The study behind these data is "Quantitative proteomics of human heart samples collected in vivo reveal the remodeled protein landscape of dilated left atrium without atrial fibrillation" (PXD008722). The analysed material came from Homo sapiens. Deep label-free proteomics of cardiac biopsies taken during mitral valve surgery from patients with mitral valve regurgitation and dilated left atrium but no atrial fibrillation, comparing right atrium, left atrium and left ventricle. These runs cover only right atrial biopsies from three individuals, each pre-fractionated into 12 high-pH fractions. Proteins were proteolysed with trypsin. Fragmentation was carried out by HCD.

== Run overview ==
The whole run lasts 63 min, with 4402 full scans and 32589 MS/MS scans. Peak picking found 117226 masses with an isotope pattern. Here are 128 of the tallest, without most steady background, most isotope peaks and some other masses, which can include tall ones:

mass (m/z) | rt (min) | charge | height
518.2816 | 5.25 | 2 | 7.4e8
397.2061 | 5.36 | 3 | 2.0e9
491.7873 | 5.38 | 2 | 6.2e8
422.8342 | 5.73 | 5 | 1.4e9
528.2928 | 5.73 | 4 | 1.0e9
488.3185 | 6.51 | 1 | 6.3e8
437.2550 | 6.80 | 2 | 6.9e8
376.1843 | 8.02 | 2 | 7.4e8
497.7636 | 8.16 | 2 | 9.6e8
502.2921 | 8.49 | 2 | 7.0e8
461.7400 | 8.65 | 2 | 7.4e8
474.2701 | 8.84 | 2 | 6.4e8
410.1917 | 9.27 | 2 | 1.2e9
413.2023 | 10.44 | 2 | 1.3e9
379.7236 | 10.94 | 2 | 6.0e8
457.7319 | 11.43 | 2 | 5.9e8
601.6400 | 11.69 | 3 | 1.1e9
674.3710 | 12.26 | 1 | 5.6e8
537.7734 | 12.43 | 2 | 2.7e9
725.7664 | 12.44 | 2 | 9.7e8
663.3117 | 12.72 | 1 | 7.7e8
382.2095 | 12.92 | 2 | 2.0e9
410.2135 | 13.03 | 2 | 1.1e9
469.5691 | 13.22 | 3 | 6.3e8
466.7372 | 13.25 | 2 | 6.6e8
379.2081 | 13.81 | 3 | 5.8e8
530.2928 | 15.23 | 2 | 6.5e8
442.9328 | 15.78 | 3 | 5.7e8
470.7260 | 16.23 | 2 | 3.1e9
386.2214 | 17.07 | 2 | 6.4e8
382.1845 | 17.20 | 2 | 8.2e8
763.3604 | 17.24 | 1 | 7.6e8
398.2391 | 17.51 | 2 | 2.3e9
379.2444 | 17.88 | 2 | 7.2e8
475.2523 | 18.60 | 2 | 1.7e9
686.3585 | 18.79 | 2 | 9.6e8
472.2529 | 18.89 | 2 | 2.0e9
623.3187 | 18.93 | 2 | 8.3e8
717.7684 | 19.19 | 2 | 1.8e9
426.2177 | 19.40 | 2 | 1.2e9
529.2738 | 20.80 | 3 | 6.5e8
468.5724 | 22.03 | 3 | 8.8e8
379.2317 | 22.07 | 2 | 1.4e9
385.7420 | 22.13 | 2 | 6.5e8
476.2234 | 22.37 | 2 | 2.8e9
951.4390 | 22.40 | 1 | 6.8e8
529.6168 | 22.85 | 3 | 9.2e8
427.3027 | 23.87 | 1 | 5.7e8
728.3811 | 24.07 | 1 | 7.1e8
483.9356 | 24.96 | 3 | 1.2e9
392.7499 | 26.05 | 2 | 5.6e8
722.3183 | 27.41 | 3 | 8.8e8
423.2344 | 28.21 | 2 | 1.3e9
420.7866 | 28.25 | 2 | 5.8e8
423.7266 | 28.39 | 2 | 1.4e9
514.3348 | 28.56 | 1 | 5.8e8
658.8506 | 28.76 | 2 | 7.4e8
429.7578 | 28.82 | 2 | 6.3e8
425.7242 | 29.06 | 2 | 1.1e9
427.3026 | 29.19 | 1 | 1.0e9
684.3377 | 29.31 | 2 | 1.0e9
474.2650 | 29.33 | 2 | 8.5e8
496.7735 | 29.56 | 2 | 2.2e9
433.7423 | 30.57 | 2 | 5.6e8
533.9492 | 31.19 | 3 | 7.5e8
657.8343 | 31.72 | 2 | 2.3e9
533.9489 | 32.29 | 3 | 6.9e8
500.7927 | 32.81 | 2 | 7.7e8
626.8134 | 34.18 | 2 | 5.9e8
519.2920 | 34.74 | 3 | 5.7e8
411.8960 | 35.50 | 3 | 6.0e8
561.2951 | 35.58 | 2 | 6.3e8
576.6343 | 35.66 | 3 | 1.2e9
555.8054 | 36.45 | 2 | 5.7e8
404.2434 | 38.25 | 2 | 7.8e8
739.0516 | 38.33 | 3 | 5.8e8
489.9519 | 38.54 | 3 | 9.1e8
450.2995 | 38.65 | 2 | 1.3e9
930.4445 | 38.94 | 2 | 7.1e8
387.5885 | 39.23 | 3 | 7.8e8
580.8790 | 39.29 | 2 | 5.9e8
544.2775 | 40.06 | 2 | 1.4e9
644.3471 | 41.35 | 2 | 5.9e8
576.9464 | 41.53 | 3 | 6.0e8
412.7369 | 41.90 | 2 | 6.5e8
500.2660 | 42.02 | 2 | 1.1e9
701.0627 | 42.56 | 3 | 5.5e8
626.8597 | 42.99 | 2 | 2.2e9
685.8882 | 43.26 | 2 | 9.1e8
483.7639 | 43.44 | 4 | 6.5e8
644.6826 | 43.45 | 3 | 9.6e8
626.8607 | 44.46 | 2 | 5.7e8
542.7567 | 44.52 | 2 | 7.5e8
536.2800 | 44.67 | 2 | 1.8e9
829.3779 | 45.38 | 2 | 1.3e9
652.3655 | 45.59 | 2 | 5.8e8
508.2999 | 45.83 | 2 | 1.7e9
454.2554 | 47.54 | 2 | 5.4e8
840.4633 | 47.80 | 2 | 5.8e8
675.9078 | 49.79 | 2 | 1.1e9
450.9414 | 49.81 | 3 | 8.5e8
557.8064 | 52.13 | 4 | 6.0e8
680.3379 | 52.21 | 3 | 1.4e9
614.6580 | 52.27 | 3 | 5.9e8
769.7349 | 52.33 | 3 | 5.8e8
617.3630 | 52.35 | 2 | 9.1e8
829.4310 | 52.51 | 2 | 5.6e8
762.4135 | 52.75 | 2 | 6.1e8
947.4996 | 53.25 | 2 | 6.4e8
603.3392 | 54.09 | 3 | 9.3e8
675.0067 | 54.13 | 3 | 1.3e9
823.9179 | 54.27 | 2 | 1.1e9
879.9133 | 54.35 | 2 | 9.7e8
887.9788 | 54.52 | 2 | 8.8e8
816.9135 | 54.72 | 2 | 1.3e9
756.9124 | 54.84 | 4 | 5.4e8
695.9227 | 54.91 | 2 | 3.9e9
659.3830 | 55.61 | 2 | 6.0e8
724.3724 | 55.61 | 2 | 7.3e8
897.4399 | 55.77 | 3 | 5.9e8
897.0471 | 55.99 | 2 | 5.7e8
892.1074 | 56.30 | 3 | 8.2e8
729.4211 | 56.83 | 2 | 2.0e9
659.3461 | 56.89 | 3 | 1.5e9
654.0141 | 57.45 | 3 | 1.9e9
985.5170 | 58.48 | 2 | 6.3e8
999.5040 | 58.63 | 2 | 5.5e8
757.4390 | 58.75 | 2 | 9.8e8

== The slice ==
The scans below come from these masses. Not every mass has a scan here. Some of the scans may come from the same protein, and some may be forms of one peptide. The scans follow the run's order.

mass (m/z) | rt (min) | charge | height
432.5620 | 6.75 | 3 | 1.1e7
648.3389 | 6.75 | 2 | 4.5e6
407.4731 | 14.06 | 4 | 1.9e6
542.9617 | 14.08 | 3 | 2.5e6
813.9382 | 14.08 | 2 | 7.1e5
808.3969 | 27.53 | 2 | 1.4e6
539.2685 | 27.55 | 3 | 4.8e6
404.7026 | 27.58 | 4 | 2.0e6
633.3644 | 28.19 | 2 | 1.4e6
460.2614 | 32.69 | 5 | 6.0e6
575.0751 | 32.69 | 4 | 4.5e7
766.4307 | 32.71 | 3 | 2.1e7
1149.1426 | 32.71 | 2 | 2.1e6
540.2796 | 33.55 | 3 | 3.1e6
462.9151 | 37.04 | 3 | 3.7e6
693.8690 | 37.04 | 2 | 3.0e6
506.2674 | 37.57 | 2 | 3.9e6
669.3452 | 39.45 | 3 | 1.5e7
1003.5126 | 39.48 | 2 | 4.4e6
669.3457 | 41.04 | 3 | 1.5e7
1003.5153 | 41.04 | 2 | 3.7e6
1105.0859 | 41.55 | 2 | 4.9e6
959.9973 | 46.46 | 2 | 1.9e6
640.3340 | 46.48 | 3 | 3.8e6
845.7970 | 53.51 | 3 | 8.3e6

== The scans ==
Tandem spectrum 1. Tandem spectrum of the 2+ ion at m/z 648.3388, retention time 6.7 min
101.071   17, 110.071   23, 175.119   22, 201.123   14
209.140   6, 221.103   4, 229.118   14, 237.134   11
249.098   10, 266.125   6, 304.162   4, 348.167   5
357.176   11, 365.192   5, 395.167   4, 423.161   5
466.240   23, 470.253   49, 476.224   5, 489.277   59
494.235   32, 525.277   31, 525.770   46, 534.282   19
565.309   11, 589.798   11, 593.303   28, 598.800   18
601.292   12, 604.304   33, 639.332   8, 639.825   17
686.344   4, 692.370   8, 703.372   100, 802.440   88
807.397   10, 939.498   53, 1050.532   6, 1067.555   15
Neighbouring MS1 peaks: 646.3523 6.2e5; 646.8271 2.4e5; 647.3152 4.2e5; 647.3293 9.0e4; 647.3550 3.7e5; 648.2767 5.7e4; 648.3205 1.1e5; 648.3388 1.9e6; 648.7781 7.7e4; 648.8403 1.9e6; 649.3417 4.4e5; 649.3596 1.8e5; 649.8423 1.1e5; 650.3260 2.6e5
Candidate: VEQHVVDGKER
Assignment confidence: 0.99
Next best: n/a
Fragment assignments:
immonium Q 101.07
immonium H 110.07
y1 175.12
a2 201.12
int HV-CO 209.14
b2 229.12
int HV 237.13
int QH 266.13
y2 304.16
b3 357.18
int QHV 365.19
int EQH 395.17
a4 466.24
y8++ 470.25
b4-H2O 476.22
y4 489.28
b4 494.24
y9-H2O++ 525.28
y9-NH3++ 525.77
y9++ 534.28
a5 565.31
y10-H2O++ 589.80
b5 593.30
y10++ 598.80
y5 604.30
precursor-H2O++ 639.33
precursor-NH3++ 639.83
y6-NH3 686.34
b6 692.37
y6 703.37
y7 802.44
b7 807.40
y8 939.50
y9-NH3 1050.53
y9 1067.56

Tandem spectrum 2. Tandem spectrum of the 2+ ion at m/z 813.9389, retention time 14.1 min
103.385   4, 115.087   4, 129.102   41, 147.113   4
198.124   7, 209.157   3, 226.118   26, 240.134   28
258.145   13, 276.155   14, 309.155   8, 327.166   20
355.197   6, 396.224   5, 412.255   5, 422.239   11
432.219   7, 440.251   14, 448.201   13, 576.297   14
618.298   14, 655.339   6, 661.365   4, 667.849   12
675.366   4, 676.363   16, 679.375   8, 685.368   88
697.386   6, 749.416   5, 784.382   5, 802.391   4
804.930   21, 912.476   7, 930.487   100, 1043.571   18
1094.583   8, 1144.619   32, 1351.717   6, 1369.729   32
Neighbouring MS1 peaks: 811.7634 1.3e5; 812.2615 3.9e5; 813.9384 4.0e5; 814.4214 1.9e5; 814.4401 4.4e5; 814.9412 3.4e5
Candidate: EKPQTLPSAVKGDEK
Assignment confidence: 0.99
Next best: n/a
Fragment assignments:
y1-H2O 129.10
y1 147.11
int PQ-CO 198.12
int PQ 226.12
b2-H2O 240.13
b2 258.15
y2 276.16
int PQT-H2O 309.16
int PQT 327.17
b3 355.20
int PQTL 440.25
y4 448.20
y5 576.30
b13-NH3++ 667.85
y6 675.37
b13++ 676.36
b6-H2O 679.38
y13++ 685.37
b6 697.39
y14++ 749.42
precursor-H2O++ 804.93
y9-H2O 912.48
y9 930.49
y10 1043.57
y11 1144.62
b13 1351.72
y13 1369.73

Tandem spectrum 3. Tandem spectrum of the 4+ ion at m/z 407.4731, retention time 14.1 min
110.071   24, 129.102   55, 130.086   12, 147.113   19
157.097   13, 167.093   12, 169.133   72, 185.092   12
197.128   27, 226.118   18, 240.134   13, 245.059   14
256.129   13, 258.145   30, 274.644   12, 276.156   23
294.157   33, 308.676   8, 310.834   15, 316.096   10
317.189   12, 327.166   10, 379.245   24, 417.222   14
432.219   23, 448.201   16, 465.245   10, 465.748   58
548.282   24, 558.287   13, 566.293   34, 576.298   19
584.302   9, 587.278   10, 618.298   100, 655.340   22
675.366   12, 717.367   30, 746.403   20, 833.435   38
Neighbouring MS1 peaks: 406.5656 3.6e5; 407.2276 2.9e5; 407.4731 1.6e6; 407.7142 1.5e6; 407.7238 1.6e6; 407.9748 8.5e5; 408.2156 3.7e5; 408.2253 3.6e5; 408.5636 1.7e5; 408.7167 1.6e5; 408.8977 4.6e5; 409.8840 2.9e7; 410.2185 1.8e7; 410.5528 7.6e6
Same neutral mass as scan 2, at another charge and at about the same time. Recurring here: that scan's b2, y1, y2, y4, y5 and y6.
Candidate: EKPQTLPSAVKGDEK
Assignment confidence: 0.99
Next best: n/a
Fragment assignments:
y1-H2O 129.10
y1-NH3 130.09
y1 147.11
b2-H2O 240.13
int PSA 256.13
b2 258.15
y2 276.16
y9+++ 310.83
int PQT 327.17
y8++ 417.22
y4 448.20
b4-H2O 465.25
y9++ 465.75
y5-H2O 558.29
b5-H2O 566.29
y5 576.30
b5 584.30
y6 675.37
y7 746.40
y8 833.44

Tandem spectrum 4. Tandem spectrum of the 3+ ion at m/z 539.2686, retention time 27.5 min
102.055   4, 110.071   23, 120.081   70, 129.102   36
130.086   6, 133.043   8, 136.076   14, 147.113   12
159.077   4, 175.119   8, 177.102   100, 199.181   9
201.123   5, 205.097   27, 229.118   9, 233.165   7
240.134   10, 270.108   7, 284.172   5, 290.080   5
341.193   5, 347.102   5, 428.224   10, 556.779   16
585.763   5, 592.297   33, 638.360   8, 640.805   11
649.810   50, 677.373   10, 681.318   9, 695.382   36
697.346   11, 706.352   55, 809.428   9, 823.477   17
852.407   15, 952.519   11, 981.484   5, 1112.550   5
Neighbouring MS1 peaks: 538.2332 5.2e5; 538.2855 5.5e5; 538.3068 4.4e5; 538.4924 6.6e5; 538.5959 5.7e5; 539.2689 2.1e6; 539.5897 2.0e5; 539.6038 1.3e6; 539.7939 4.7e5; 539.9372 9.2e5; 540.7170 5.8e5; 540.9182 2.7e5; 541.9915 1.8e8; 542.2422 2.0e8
Candidate: GFLDAC[Carbamidomethyl]EKGPLSGHK
Assignment confidence: 0.99
Next best: n/a
Fragment assignments:
immonium E 102.06
immonium H 110.07
immonium F 120.08
y1-H2O 129.10
y1-NH3 130.09
immonium C(cam) 133.04
y1 147.11
a2 177.10
int LS 201.12
b2 205.10
int LD 229.12
y2 284.17
int C[Carbamidomethyl]E 290.08
y3 341.19
int DAC[Carbamidomethyl] 347.10
y4 428.22
y10++ 556.78
y11++ 592.30
y6 638.36
y12-H2O++ 640.81
y12++ 649.81
y7-H2O 677.37
y7 695.38
y13-H2O++ 697.35
y13++ 706.35
y8 823.48
y9 952.52
y10 1112.55

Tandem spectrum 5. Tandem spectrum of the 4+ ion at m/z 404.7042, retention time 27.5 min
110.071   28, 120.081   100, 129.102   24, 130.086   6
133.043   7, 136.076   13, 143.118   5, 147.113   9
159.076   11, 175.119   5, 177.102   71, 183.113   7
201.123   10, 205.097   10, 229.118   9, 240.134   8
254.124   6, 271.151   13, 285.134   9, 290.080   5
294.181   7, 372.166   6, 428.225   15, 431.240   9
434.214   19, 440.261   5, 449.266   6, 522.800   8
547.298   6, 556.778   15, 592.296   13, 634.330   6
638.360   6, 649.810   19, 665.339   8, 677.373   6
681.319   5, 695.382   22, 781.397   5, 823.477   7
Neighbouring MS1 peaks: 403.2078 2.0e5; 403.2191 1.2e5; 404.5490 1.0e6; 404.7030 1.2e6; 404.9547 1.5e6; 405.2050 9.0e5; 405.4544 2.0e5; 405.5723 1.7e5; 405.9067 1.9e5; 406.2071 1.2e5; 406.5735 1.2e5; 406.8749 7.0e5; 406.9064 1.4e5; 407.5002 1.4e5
Same neutral mass as scan 4, in a different charge state and at about the same time. The peaks in common include scan 4's y1, y4, y6, y7, y8, y10++, y11++ and y12++.
Candidate: GFLDAC[Carbamidomethyl]EKGPLSGHK
Assignment confidence: 0.99
Next best: n/a
Fragment assignments:
immonium H 110.07
immonium F 120.08
y1-H2O 129.10
y1-NH3 130.09
immonium C(cam) 133.04
y1 147.11
a2 177.10
int LS-H2O 183.11
int LS 201.12
b2 205.10
int LD 229.12
int C[Carbamidomethyl]E 290.08
y4 428.23
y10++ 556.78
y11++ 592.30
y6 638.36
y12++ 649.81
y7-H2O 677.37
y7 695.38
y8 823.48
Apparently also in the isolation window: NRYLSFHFK (3+), giving b2 271.15, y2 294.18, y3 431.24, b3 434.21, b4 547.30, b5 634.33, y5 665.34, b6 781.40

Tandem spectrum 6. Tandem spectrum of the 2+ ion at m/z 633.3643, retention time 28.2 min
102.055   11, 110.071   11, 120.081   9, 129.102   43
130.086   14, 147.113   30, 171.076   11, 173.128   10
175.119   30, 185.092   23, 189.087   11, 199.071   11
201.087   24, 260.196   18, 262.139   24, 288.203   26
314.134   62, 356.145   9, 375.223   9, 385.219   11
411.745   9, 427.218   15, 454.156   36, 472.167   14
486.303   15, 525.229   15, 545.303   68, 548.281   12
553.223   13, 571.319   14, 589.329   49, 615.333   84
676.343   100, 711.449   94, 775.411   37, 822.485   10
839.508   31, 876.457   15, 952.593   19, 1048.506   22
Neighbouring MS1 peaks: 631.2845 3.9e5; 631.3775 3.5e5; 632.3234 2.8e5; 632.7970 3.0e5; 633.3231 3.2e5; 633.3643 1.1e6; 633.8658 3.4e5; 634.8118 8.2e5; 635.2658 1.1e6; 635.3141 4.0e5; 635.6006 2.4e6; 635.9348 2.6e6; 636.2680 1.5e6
Candidate: [Acetyl]-AAEIQPKPLTR
Assignment confidence: 0.99
Next best: n/a
Fragment assignments:
immonium E 102.06
y1 175.12
b2 185.09
b3 314.13
y7-NH3++ 411.75
b4 427.22
y4 486.30
y6 711.45
y7-NH3 822.49
y7 839.51
y8 952.59

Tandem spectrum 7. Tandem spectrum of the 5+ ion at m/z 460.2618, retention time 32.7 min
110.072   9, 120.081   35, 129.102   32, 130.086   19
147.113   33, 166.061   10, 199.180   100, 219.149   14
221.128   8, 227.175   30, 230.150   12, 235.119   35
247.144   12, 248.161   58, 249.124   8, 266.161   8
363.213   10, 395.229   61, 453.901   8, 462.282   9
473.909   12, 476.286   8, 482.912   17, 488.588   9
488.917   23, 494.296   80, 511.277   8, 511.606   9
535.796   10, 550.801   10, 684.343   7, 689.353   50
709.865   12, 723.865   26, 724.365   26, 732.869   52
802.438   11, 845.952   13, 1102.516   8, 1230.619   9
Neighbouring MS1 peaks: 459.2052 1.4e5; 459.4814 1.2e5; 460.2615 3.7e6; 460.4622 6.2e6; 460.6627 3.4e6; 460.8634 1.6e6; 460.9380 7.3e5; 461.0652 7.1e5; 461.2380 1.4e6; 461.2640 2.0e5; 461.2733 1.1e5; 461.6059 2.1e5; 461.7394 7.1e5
Candidate: LLPHKVFEGNRPTNSIVFTK
Assignment confidence: 0.90
Next best: n/a
Fragment assignments:
immonium H 110.07
immonium F 120.08
y1-H2O 129.10
y1-NH3 130.09
y1 147.11
a2 199.18
int VF-CO 219.15
int FT-CO 221.13
b2 227.18
y2-H2O 230.15
int PH 235.12
int VF 247.14
y2 248.16
int FT 249.12
int HK 266.16
int PHK 363.21
y3 395.23
int PHKV 462.28
y4-H2O 476.29
y4 494.30
b14++ 802.44
b15++ 845.95

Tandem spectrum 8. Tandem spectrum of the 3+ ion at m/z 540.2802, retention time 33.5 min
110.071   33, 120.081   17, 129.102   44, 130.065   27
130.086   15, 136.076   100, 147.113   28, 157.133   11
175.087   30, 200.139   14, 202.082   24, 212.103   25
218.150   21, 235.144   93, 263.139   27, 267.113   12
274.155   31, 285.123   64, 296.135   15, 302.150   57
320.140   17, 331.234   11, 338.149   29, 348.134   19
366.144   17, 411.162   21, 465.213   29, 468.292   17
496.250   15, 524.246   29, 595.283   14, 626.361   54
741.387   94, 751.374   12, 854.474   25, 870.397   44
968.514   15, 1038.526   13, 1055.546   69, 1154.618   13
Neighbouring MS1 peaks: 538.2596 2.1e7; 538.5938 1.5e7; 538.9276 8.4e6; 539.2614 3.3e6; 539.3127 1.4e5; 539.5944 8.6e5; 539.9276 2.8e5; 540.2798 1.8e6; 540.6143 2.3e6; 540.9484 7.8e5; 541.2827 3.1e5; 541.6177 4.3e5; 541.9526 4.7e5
Candidate: VW[Oxidation]YVSNIDGTHIAK
Assignment confidence: 0.75
Next best: n/a
Fragment assignments:
immonium H 110.07
y1-H2O 129.10
y1-NH3 130.09
immonium Y 136.08
y1 147.11
y2-H2O 200.14
int SN 202.08
y2 218.15
int YV-CO 235.14
int YV 263.14
a2 274.16
int GTH 296.14
b2 302.15
y3 331.23
int W[Oxidation]Y-CO 338.15
int W[Oxidation]Y 366.14
int DGTH 411.16
b3 465.21
y4 468.29
y6 626.36
y7 741.39
y13-H2O++ 751.37
y8 854.47
y9 968.51
y10-NH3 1038.53
y10 1055.55
y11 1154.62

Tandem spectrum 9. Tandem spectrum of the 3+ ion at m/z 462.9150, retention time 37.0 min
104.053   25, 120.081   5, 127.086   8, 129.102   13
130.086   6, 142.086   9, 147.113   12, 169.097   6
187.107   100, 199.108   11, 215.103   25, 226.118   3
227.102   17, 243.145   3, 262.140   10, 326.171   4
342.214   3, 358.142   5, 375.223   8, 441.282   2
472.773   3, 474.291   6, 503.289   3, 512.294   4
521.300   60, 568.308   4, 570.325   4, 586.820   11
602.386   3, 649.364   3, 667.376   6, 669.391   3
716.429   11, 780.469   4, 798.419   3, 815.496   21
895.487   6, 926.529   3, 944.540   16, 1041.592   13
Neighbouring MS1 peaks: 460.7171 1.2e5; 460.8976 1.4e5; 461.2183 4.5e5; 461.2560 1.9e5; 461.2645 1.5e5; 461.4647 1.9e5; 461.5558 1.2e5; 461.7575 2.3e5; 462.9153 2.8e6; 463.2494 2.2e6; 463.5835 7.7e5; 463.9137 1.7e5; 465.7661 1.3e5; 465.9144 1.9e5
Candidate: DVMPEVNKVLDK
Assignment confidence: 0.99
Next best: n/a
Fragment assignments:
immonium M 104.05
y1-H2O 129.10
y1-NH3 130.09
y1 147.11
a2 187.11
int PE-CO 199.11
b2 215.10
int PE 227.10
int NK 243.15
y2 262.14
int PEV 326.17
int VNK 342.21
int MPE 358.14
y3 375.22
int VNKV 441.28
y8++ 472.77
y4 474.29
y9-H2O++ 512.29
y9++ 521.30
int PEVNK 568.31
y10++ 586.82
y5 602.39
int PEVNKV 667.38
y6 716.43
y7 815.50
y8-H2O 926.53
y8 944.54
y9 1041.59

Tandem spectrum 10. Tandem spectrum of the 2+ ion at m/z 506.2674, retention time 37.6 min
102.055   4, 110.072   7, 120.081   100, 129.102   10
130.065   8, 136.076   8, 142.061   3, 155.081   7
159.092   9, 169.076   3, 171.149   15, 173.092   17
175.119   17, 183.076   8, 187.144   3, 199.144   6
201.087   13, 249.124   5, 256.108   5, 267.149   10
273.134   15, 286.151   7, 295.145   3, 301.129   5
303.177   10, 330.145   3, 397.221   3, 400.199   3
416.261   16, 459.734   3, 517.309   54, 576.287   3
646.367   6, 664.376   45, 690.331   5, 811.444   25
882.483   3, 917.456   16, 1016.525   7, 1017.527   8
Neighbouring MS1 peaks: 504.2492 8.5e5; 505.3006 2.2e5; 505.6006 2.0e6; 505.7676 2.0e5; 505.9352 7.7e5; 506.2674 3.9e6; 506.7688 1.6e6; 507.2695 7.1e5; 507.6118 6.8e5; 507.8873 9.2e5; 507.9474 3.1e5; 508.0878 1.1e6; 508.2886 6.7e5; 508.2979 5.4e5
Candidate: EAFFTIQR
Assignment confidence: 0.99
Next best: n/a
Fragment assignments:
a1 102.06
immonium F 120.08
a2 173.09
y1 175.12
b2-H2O 183.08
b2 201.09
int FT 249.12
int FF-CO 267.15
y2-NH3 286.15
int FF 295.15
y2 303.18
b3-H2O 330.15
y6-H2O++ 397.22
y3 416.26
y4 517.31
y5-H2O 646.37
y5 664.38
y6 811.44
y7 882.48

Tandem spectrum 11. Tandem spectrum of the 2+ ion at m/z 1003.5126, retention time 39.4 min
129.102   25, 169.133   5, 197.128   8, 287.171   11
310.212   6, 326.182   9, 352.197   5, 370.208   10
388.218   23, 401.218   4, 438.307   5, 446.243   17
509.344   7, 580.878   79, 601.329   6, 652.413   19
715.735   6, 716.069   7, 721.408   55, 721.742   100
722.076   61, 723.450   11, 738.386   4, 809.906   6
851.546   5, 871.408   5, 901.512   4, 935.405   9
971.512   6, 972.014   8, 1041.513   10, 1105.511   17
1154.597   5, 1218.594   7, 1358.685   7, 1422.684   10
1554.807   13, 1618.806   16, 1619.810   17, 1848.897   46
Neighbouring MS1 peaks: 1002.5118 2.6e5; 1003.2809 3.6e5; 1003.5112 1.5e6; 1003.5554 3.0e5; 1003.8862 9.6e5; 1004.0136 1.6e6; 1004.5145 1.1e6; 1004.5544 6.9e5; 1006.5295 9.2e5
Candidate: ASKTPVGFIGLGNM[Oxidation]GNPMAK
Assignment confidence: 0.90
Next best: n/a
Fragment assignments:
y1-H2O 129.10
b3 287.17
b4-H2O 370.21
b4 388.22
y4 446.24
y16++ 809.91
y9-CH4SO 871.41
b9 901.51
y9 935.41
precursor-CH4SO++ 971.51
precursor-CH4SO++ M+1 972.01
y11-CH4SO 1041.51
y11 1105.51
y12-CH4SO 1154.60
y12 1218.59
y14-CH4SO 1358.69
y14 1422.68
y16-CH4SO 1554.81
y16 1618.81
y16 M+1 1619.81

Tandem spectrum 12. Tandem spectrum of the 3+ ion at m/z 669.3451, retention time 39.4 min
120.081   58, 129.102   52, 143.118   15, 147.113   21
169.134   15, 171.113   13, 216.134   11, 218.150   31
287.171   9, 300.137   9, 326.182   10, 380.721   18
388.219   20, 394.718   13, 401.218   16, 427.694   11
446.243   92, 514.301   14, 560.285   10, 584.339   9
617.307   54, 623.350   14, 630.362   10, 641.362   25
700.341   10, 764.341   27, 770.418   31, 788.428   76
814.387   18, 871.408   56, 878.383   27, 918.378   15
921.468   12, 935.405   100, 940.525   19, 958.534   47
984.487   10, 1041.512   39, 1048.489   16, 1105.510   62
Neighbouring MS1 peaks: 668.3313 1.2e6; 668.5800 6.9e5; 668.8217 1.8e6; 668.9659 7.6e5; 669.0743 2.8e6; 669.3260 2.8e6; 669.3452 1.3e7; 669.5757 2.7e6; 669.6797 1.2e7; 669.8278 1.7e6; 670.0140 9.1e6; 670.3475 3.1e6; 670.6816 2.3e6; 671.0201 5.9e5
The same neutral mass as scan 11, in a different charge state and at about the same time. Recurring here: that scan's b3, b4, y4, y9 and y11.
Candidate: ASKTPVGFIGLGNM[Oxidation]GNPMAK
Assignment confidence: 0.99
Next best: n/a
Fragment assignments:
immonium F 120.08
y1-H2O 129.10
int IG-CO 143.12
y1 147.11
int IG 171.11
int SK 216.13
y2 218.15
b3 287.17
int PMA 300.14
b4 388.22
b8++ 394.72
int PVGF 401.22
y4 446.24
int PVGFI 514.30
y5 560.29
b6 584.34
y6 617.31
b7-H2O 623.35
b7 641.36
y7-CH4SO 700.34
y7 764.34
b8-H2O 770.42
b8 788.43
y8-CH4SO 814.39
y9-CH4SO 871.41
y8 878.38
y9-NH3 918.38
y9 935.41
b10-H2O 940.53
b10 958.53
y10-CH4SO 984.49
y11-CH4SO 1041.51
y10 1048.49
y11 1105.51

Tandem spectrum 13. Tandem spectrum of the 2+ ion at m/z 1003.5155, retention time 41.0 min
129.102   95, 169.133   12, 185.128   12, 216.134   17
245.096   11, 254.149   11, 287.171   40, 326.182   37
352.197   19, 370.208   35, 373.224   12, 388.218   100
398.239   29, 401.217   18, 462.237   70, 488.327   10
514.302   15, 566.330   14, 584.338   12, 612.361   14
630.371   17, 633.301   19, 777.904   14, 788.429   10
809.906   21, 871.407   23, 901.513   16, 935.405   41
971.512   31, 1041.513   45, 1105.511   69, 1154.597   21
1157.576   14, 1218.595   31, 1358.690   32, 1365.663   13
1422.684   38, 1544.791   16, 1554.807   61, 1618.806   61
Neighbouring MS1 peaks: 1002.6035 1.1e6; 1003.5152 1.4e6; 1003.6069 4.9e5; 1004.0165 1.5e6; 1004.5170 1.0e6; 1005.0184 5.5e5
The same neutral mass as scan 12, at another charge, but 2 min later. A modification may sit on another residue here, which would move the fragments between the two sites. Recurring here: scan 12's b3, b4, b6, b8, y9 and y11.
Candidate: ASKTPVGFIGLGNMGNPM[Oxidation]AK
Assignment confidence: 0.85
Next best: n/a
Fragment assignments:
y1-H2O 129.10
int SK 216.13
int PM[Oxidation] 245.10
int PVG 254.15
b3 287.17
b4-H2O 370.21
b4 388.22
y4-CH4SO 398.24
int PVGF 401.22
y4 462.24
int PVGFI 514.30
b6-H2O 566.33
b6 584.34
y6 633.30
y16-CH4SO++ 777.90
b8 788.43
y16++ 809.91
y9-CH4SO 871.41
b9 901.51
y9 935.41
precursor-CH4SO++ 971.51
y11-CH4SO 1041.51
y11 1105.51
y12-CH4SO 1154.60
y12 1218.60
y14-CH4SO 1358.69
y13 1365.66
y14 1422.68
b16 1544.79
y16-CH4SO 1554.81
y16 1618.81

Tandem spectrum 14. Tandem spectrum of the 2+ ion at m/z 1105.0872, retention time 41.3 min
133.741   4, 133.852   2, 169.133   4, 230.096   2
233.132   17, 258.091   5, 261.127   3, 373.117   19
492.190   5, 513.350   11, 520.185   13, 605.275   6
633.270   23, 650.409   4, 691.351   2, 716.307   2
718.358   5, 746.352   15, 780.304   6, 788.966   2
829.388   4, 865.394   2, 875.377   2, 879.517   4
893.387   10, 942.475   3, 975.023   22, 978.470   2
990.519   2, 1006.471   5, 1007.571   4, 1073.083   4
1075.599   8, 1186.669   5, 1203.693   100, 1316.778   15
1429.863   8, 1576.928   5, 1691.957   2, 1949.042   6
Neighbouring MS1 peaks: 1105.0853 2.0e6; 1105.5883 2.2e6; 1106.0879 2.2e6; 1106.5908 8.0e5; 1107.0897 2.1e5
Candidate: M[Oxidation]IPC[Carbamidomethyl]DFLIPVQTQHPIRK
Assignment confidence: 0.99
Next best: n/a
Fragment assignments:
int PC[Carbamidomethyl]-CO 230.10
a2 233.13
int PC[Carbamidomethyl] 258.09
b2 261.13
int PC[Carbamidomethyl]D 373.12
y4 513.35
int PC[Carbamidomethyl]DF 520.19
int PC[Carbamidomethyl]DFL 633.27
y5 650.41
int PVQTQH 691.35
b6-CH4SO 716.31
int PC[Carbamidomethyl]DFLI 746.35
b6 780.30
y13++ 788.97
b7-CH4SO 829.39
a7 865.39
b7-H2O 875.38
y7 879.52
b7 893.39
b8-CH4SO 942.48
y16++ 975.02
a8 978.47
b8 1006.47
y8 1007.57
precursor-CH4SO++ 1073.08
y10-NH3 1186.67
y10 1203.69
y11 1316.78
y12 1429.86
y13 1576.93
y14 1691.96
y16 1949.04

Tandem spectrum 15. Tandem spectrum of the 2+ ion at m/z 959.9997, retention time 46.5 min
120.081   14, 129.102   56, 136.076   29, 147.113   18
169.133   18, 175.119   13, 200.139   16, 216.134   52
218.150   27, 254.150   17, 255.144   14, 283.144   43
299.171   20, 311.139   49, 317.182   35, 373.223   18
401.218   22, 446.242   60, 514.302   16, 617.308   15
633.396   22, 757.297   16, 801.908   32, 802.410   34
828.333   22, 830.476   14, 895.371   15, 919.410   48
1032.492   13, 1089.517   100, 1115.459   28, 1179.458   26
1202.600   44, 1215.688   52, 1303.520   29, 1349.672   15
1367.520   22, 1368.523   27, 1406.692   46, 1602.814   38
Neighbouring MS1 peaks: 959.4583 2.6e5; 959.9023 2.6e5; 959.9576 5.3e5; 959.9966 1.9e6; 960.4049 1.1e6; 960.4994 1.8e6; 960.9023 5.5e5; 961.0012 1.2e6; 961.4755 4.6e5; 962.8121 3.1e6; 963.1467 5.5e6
Against scan 12, this peptide measures about 87.03 Da lighter. The peaks in common include scan 12's y1, y2, y4 and y6.
Candidate: SKTPVGFIGLGNMGNPMAK
Assignment confidence: 0.99
Next best: n/a
Fragment assignments:
immonium F 120.08
y1-H2O 129.10
y1 147.11
y2-H2O 200.14
b2 216.13
y2 218.15
int PVG 254.15
b3-H2O 299.17
b3 317.18
int PVGF 401.22
y4 446.24
int PVGFI 514.30
y6 617.31
y16++ 801.91
y16++ M+1 802.41
b8 830.48
y9 919.41
y10 1032.49
y11 1089.52
y12 1202.60
y13 1349.67
y14 1406.69
y16 1602.81

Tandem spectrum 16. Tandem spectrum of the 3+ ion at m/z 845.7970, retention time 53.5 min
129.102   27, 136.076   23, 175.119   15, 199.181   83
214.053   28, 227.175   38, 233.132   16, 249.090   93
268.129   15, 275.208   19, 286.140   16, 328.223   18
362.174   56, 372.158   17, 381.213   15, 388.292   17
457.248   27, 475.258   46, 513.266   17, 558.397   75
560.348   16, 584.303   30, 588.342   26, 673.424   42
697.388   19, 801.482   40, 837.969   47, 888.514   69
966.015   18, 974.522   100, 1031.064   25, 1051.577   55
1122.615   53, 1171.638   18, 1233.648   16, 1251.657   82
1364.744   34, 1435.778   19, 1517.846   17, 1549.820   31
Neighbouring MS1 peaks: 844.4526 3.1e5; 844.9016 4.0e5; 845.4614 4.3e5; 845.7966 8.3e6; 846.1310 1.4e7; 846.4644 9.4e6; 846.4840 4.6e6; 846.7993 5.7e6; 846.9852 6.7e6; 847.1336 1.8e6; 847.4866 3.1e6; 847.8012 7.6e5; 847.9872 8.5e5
Candidate: IITM[Oxidation]LPTSINAIEAYSGAN[Deamidated]GILKK
Assignment confidence: 0.99
Next best: n/a
Fragment assignments:
y1-H2O 129.10
immonium Y 136.08
a2 199.18
b2 227.18
int TM[Oxidation] 249.09
int PTS-H2O 268.13
y2 275.21
int PTS 286.14
b3 328.22
int ITM[Oxidation] 362.17
y3 388.29
b4-H2O 457.25
b4 475.26
int PTSIN 513.27
y5 558.40
a5 560.35
int PTSINA 584.30
b5 588.34
y6 673.42
y8 801.48
y9 888.51
y19-NH3++ 966.02
y19++ 974.52
y20++ 1031.06
y10 1051.58
y11 1122.62
b11 1171.64
y12-H2O 1233.65
y12 1251.66
y13 1364.74
y14 1435.78
y15 1549.82

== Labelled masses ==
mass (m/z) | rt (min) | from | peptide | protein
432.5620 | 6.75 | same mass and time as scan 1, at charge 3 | VEQHVVDGKER | RTCB
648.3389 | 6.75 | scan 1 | VEQHVVDGKER | RTCB
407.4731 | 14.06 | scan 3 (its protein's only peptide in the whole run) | EKPQTLPSAVKGDEK | PPP1R8 (rests on one peptide)
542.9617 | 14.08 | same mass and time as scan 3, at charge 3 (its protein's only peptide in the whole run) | EKPQTLPSAVKGDEK | PPP1R8 (rests on one peptide)
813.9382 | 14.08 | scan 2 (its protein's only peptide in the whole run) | EKPQTLPSAVKGDEK | PPP1R8 (rests on one peptide)
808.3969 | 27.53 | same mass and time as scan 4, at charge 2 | GFLDAC[Carbamidomethyl]EKGPLSGHK | GFM1
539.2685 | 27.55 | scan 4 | GFLDAC[Carbamidomethyl]EKGPLSGHK | GFM1
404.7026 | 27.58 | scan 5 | GFLDAC[Carbamidomethyl]EKGPLSGHK | GFM1
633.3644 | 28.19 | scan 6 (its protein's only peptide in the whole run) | [Acetyl]-AAEIQPKPLTR | WDFY2 (rests on one peptide)
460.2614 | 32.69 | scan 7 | LLPHKVFEGNRPTNSIVFTK | GPI
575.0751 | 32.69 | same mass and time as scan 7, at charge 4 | LLPHKVFEGNRPTNSIVFTK | GPI
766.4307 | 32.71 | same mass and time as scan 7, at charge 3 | LLPHKVFEGNRPTNSIVFTK | GPI
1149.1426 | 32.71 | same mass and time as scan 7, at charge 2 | LLPHKVFEGNRPTNSIVFTK | GPI
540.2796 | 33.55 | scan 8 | VW[Oxidation]YVSNIDGTHIAK (uncertain) | GPI, if the peptide is right
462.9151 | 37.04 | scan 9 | DVMPEVNKVLDK | GPI
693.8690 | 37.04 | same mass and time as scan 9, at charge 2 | DVMPEVNKVLDK | GPI
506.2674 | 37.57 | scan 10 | EAFFTIQR | IGSF1
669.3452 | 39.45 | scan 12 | ASKTPVGFIGLGNM[Oxidation]GNPMAK | HIBADH
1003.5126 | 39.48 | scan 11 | ASKTPVGFIGLGNM[Oxidation]GNPMAK | HIBADH
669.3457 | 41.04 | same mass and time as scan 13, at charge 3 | ASKTPVGFIGLGNMGNPM[Oxidation]AK | HIBADH
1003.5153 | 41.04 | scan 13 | ASKTPVGFIGLGNMGNPM[Oxidation]AK | HIBADH
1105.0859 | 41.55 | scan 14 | M[Oxidation]IPC[Carbamidomethyl]DFLIPVQTQHPIRK | GPI
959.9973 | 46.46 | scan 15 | SKTPVGFIGLGNMGNPMAK | HIBADH
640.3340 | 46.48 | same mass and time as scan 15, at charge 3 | SKTPVGFIGLGNMGNPMAK | HIBADH
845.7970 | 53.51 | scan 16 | IITM[Oxidation]LPTSINAIEAYSGAN[Deamidated]GILKK | HIBADH

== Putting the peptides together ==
- Scans 7, 9 and 14: 3 peptides of Glucose-6-phosphate isomerase (GPI, P06744). These scans cover residues 117-128, 401-418 and 462-481 of its 558 residues. Scan 8 may belong here too.
- Scans 11, 12, 13, 15 and 16: 3 peptides of 3-hydroxyisobutyrate dehydrogenase, mitochondrial (HIBADH, P31937). These scans cover residues 37-56 and 99-122 of its 336 residues.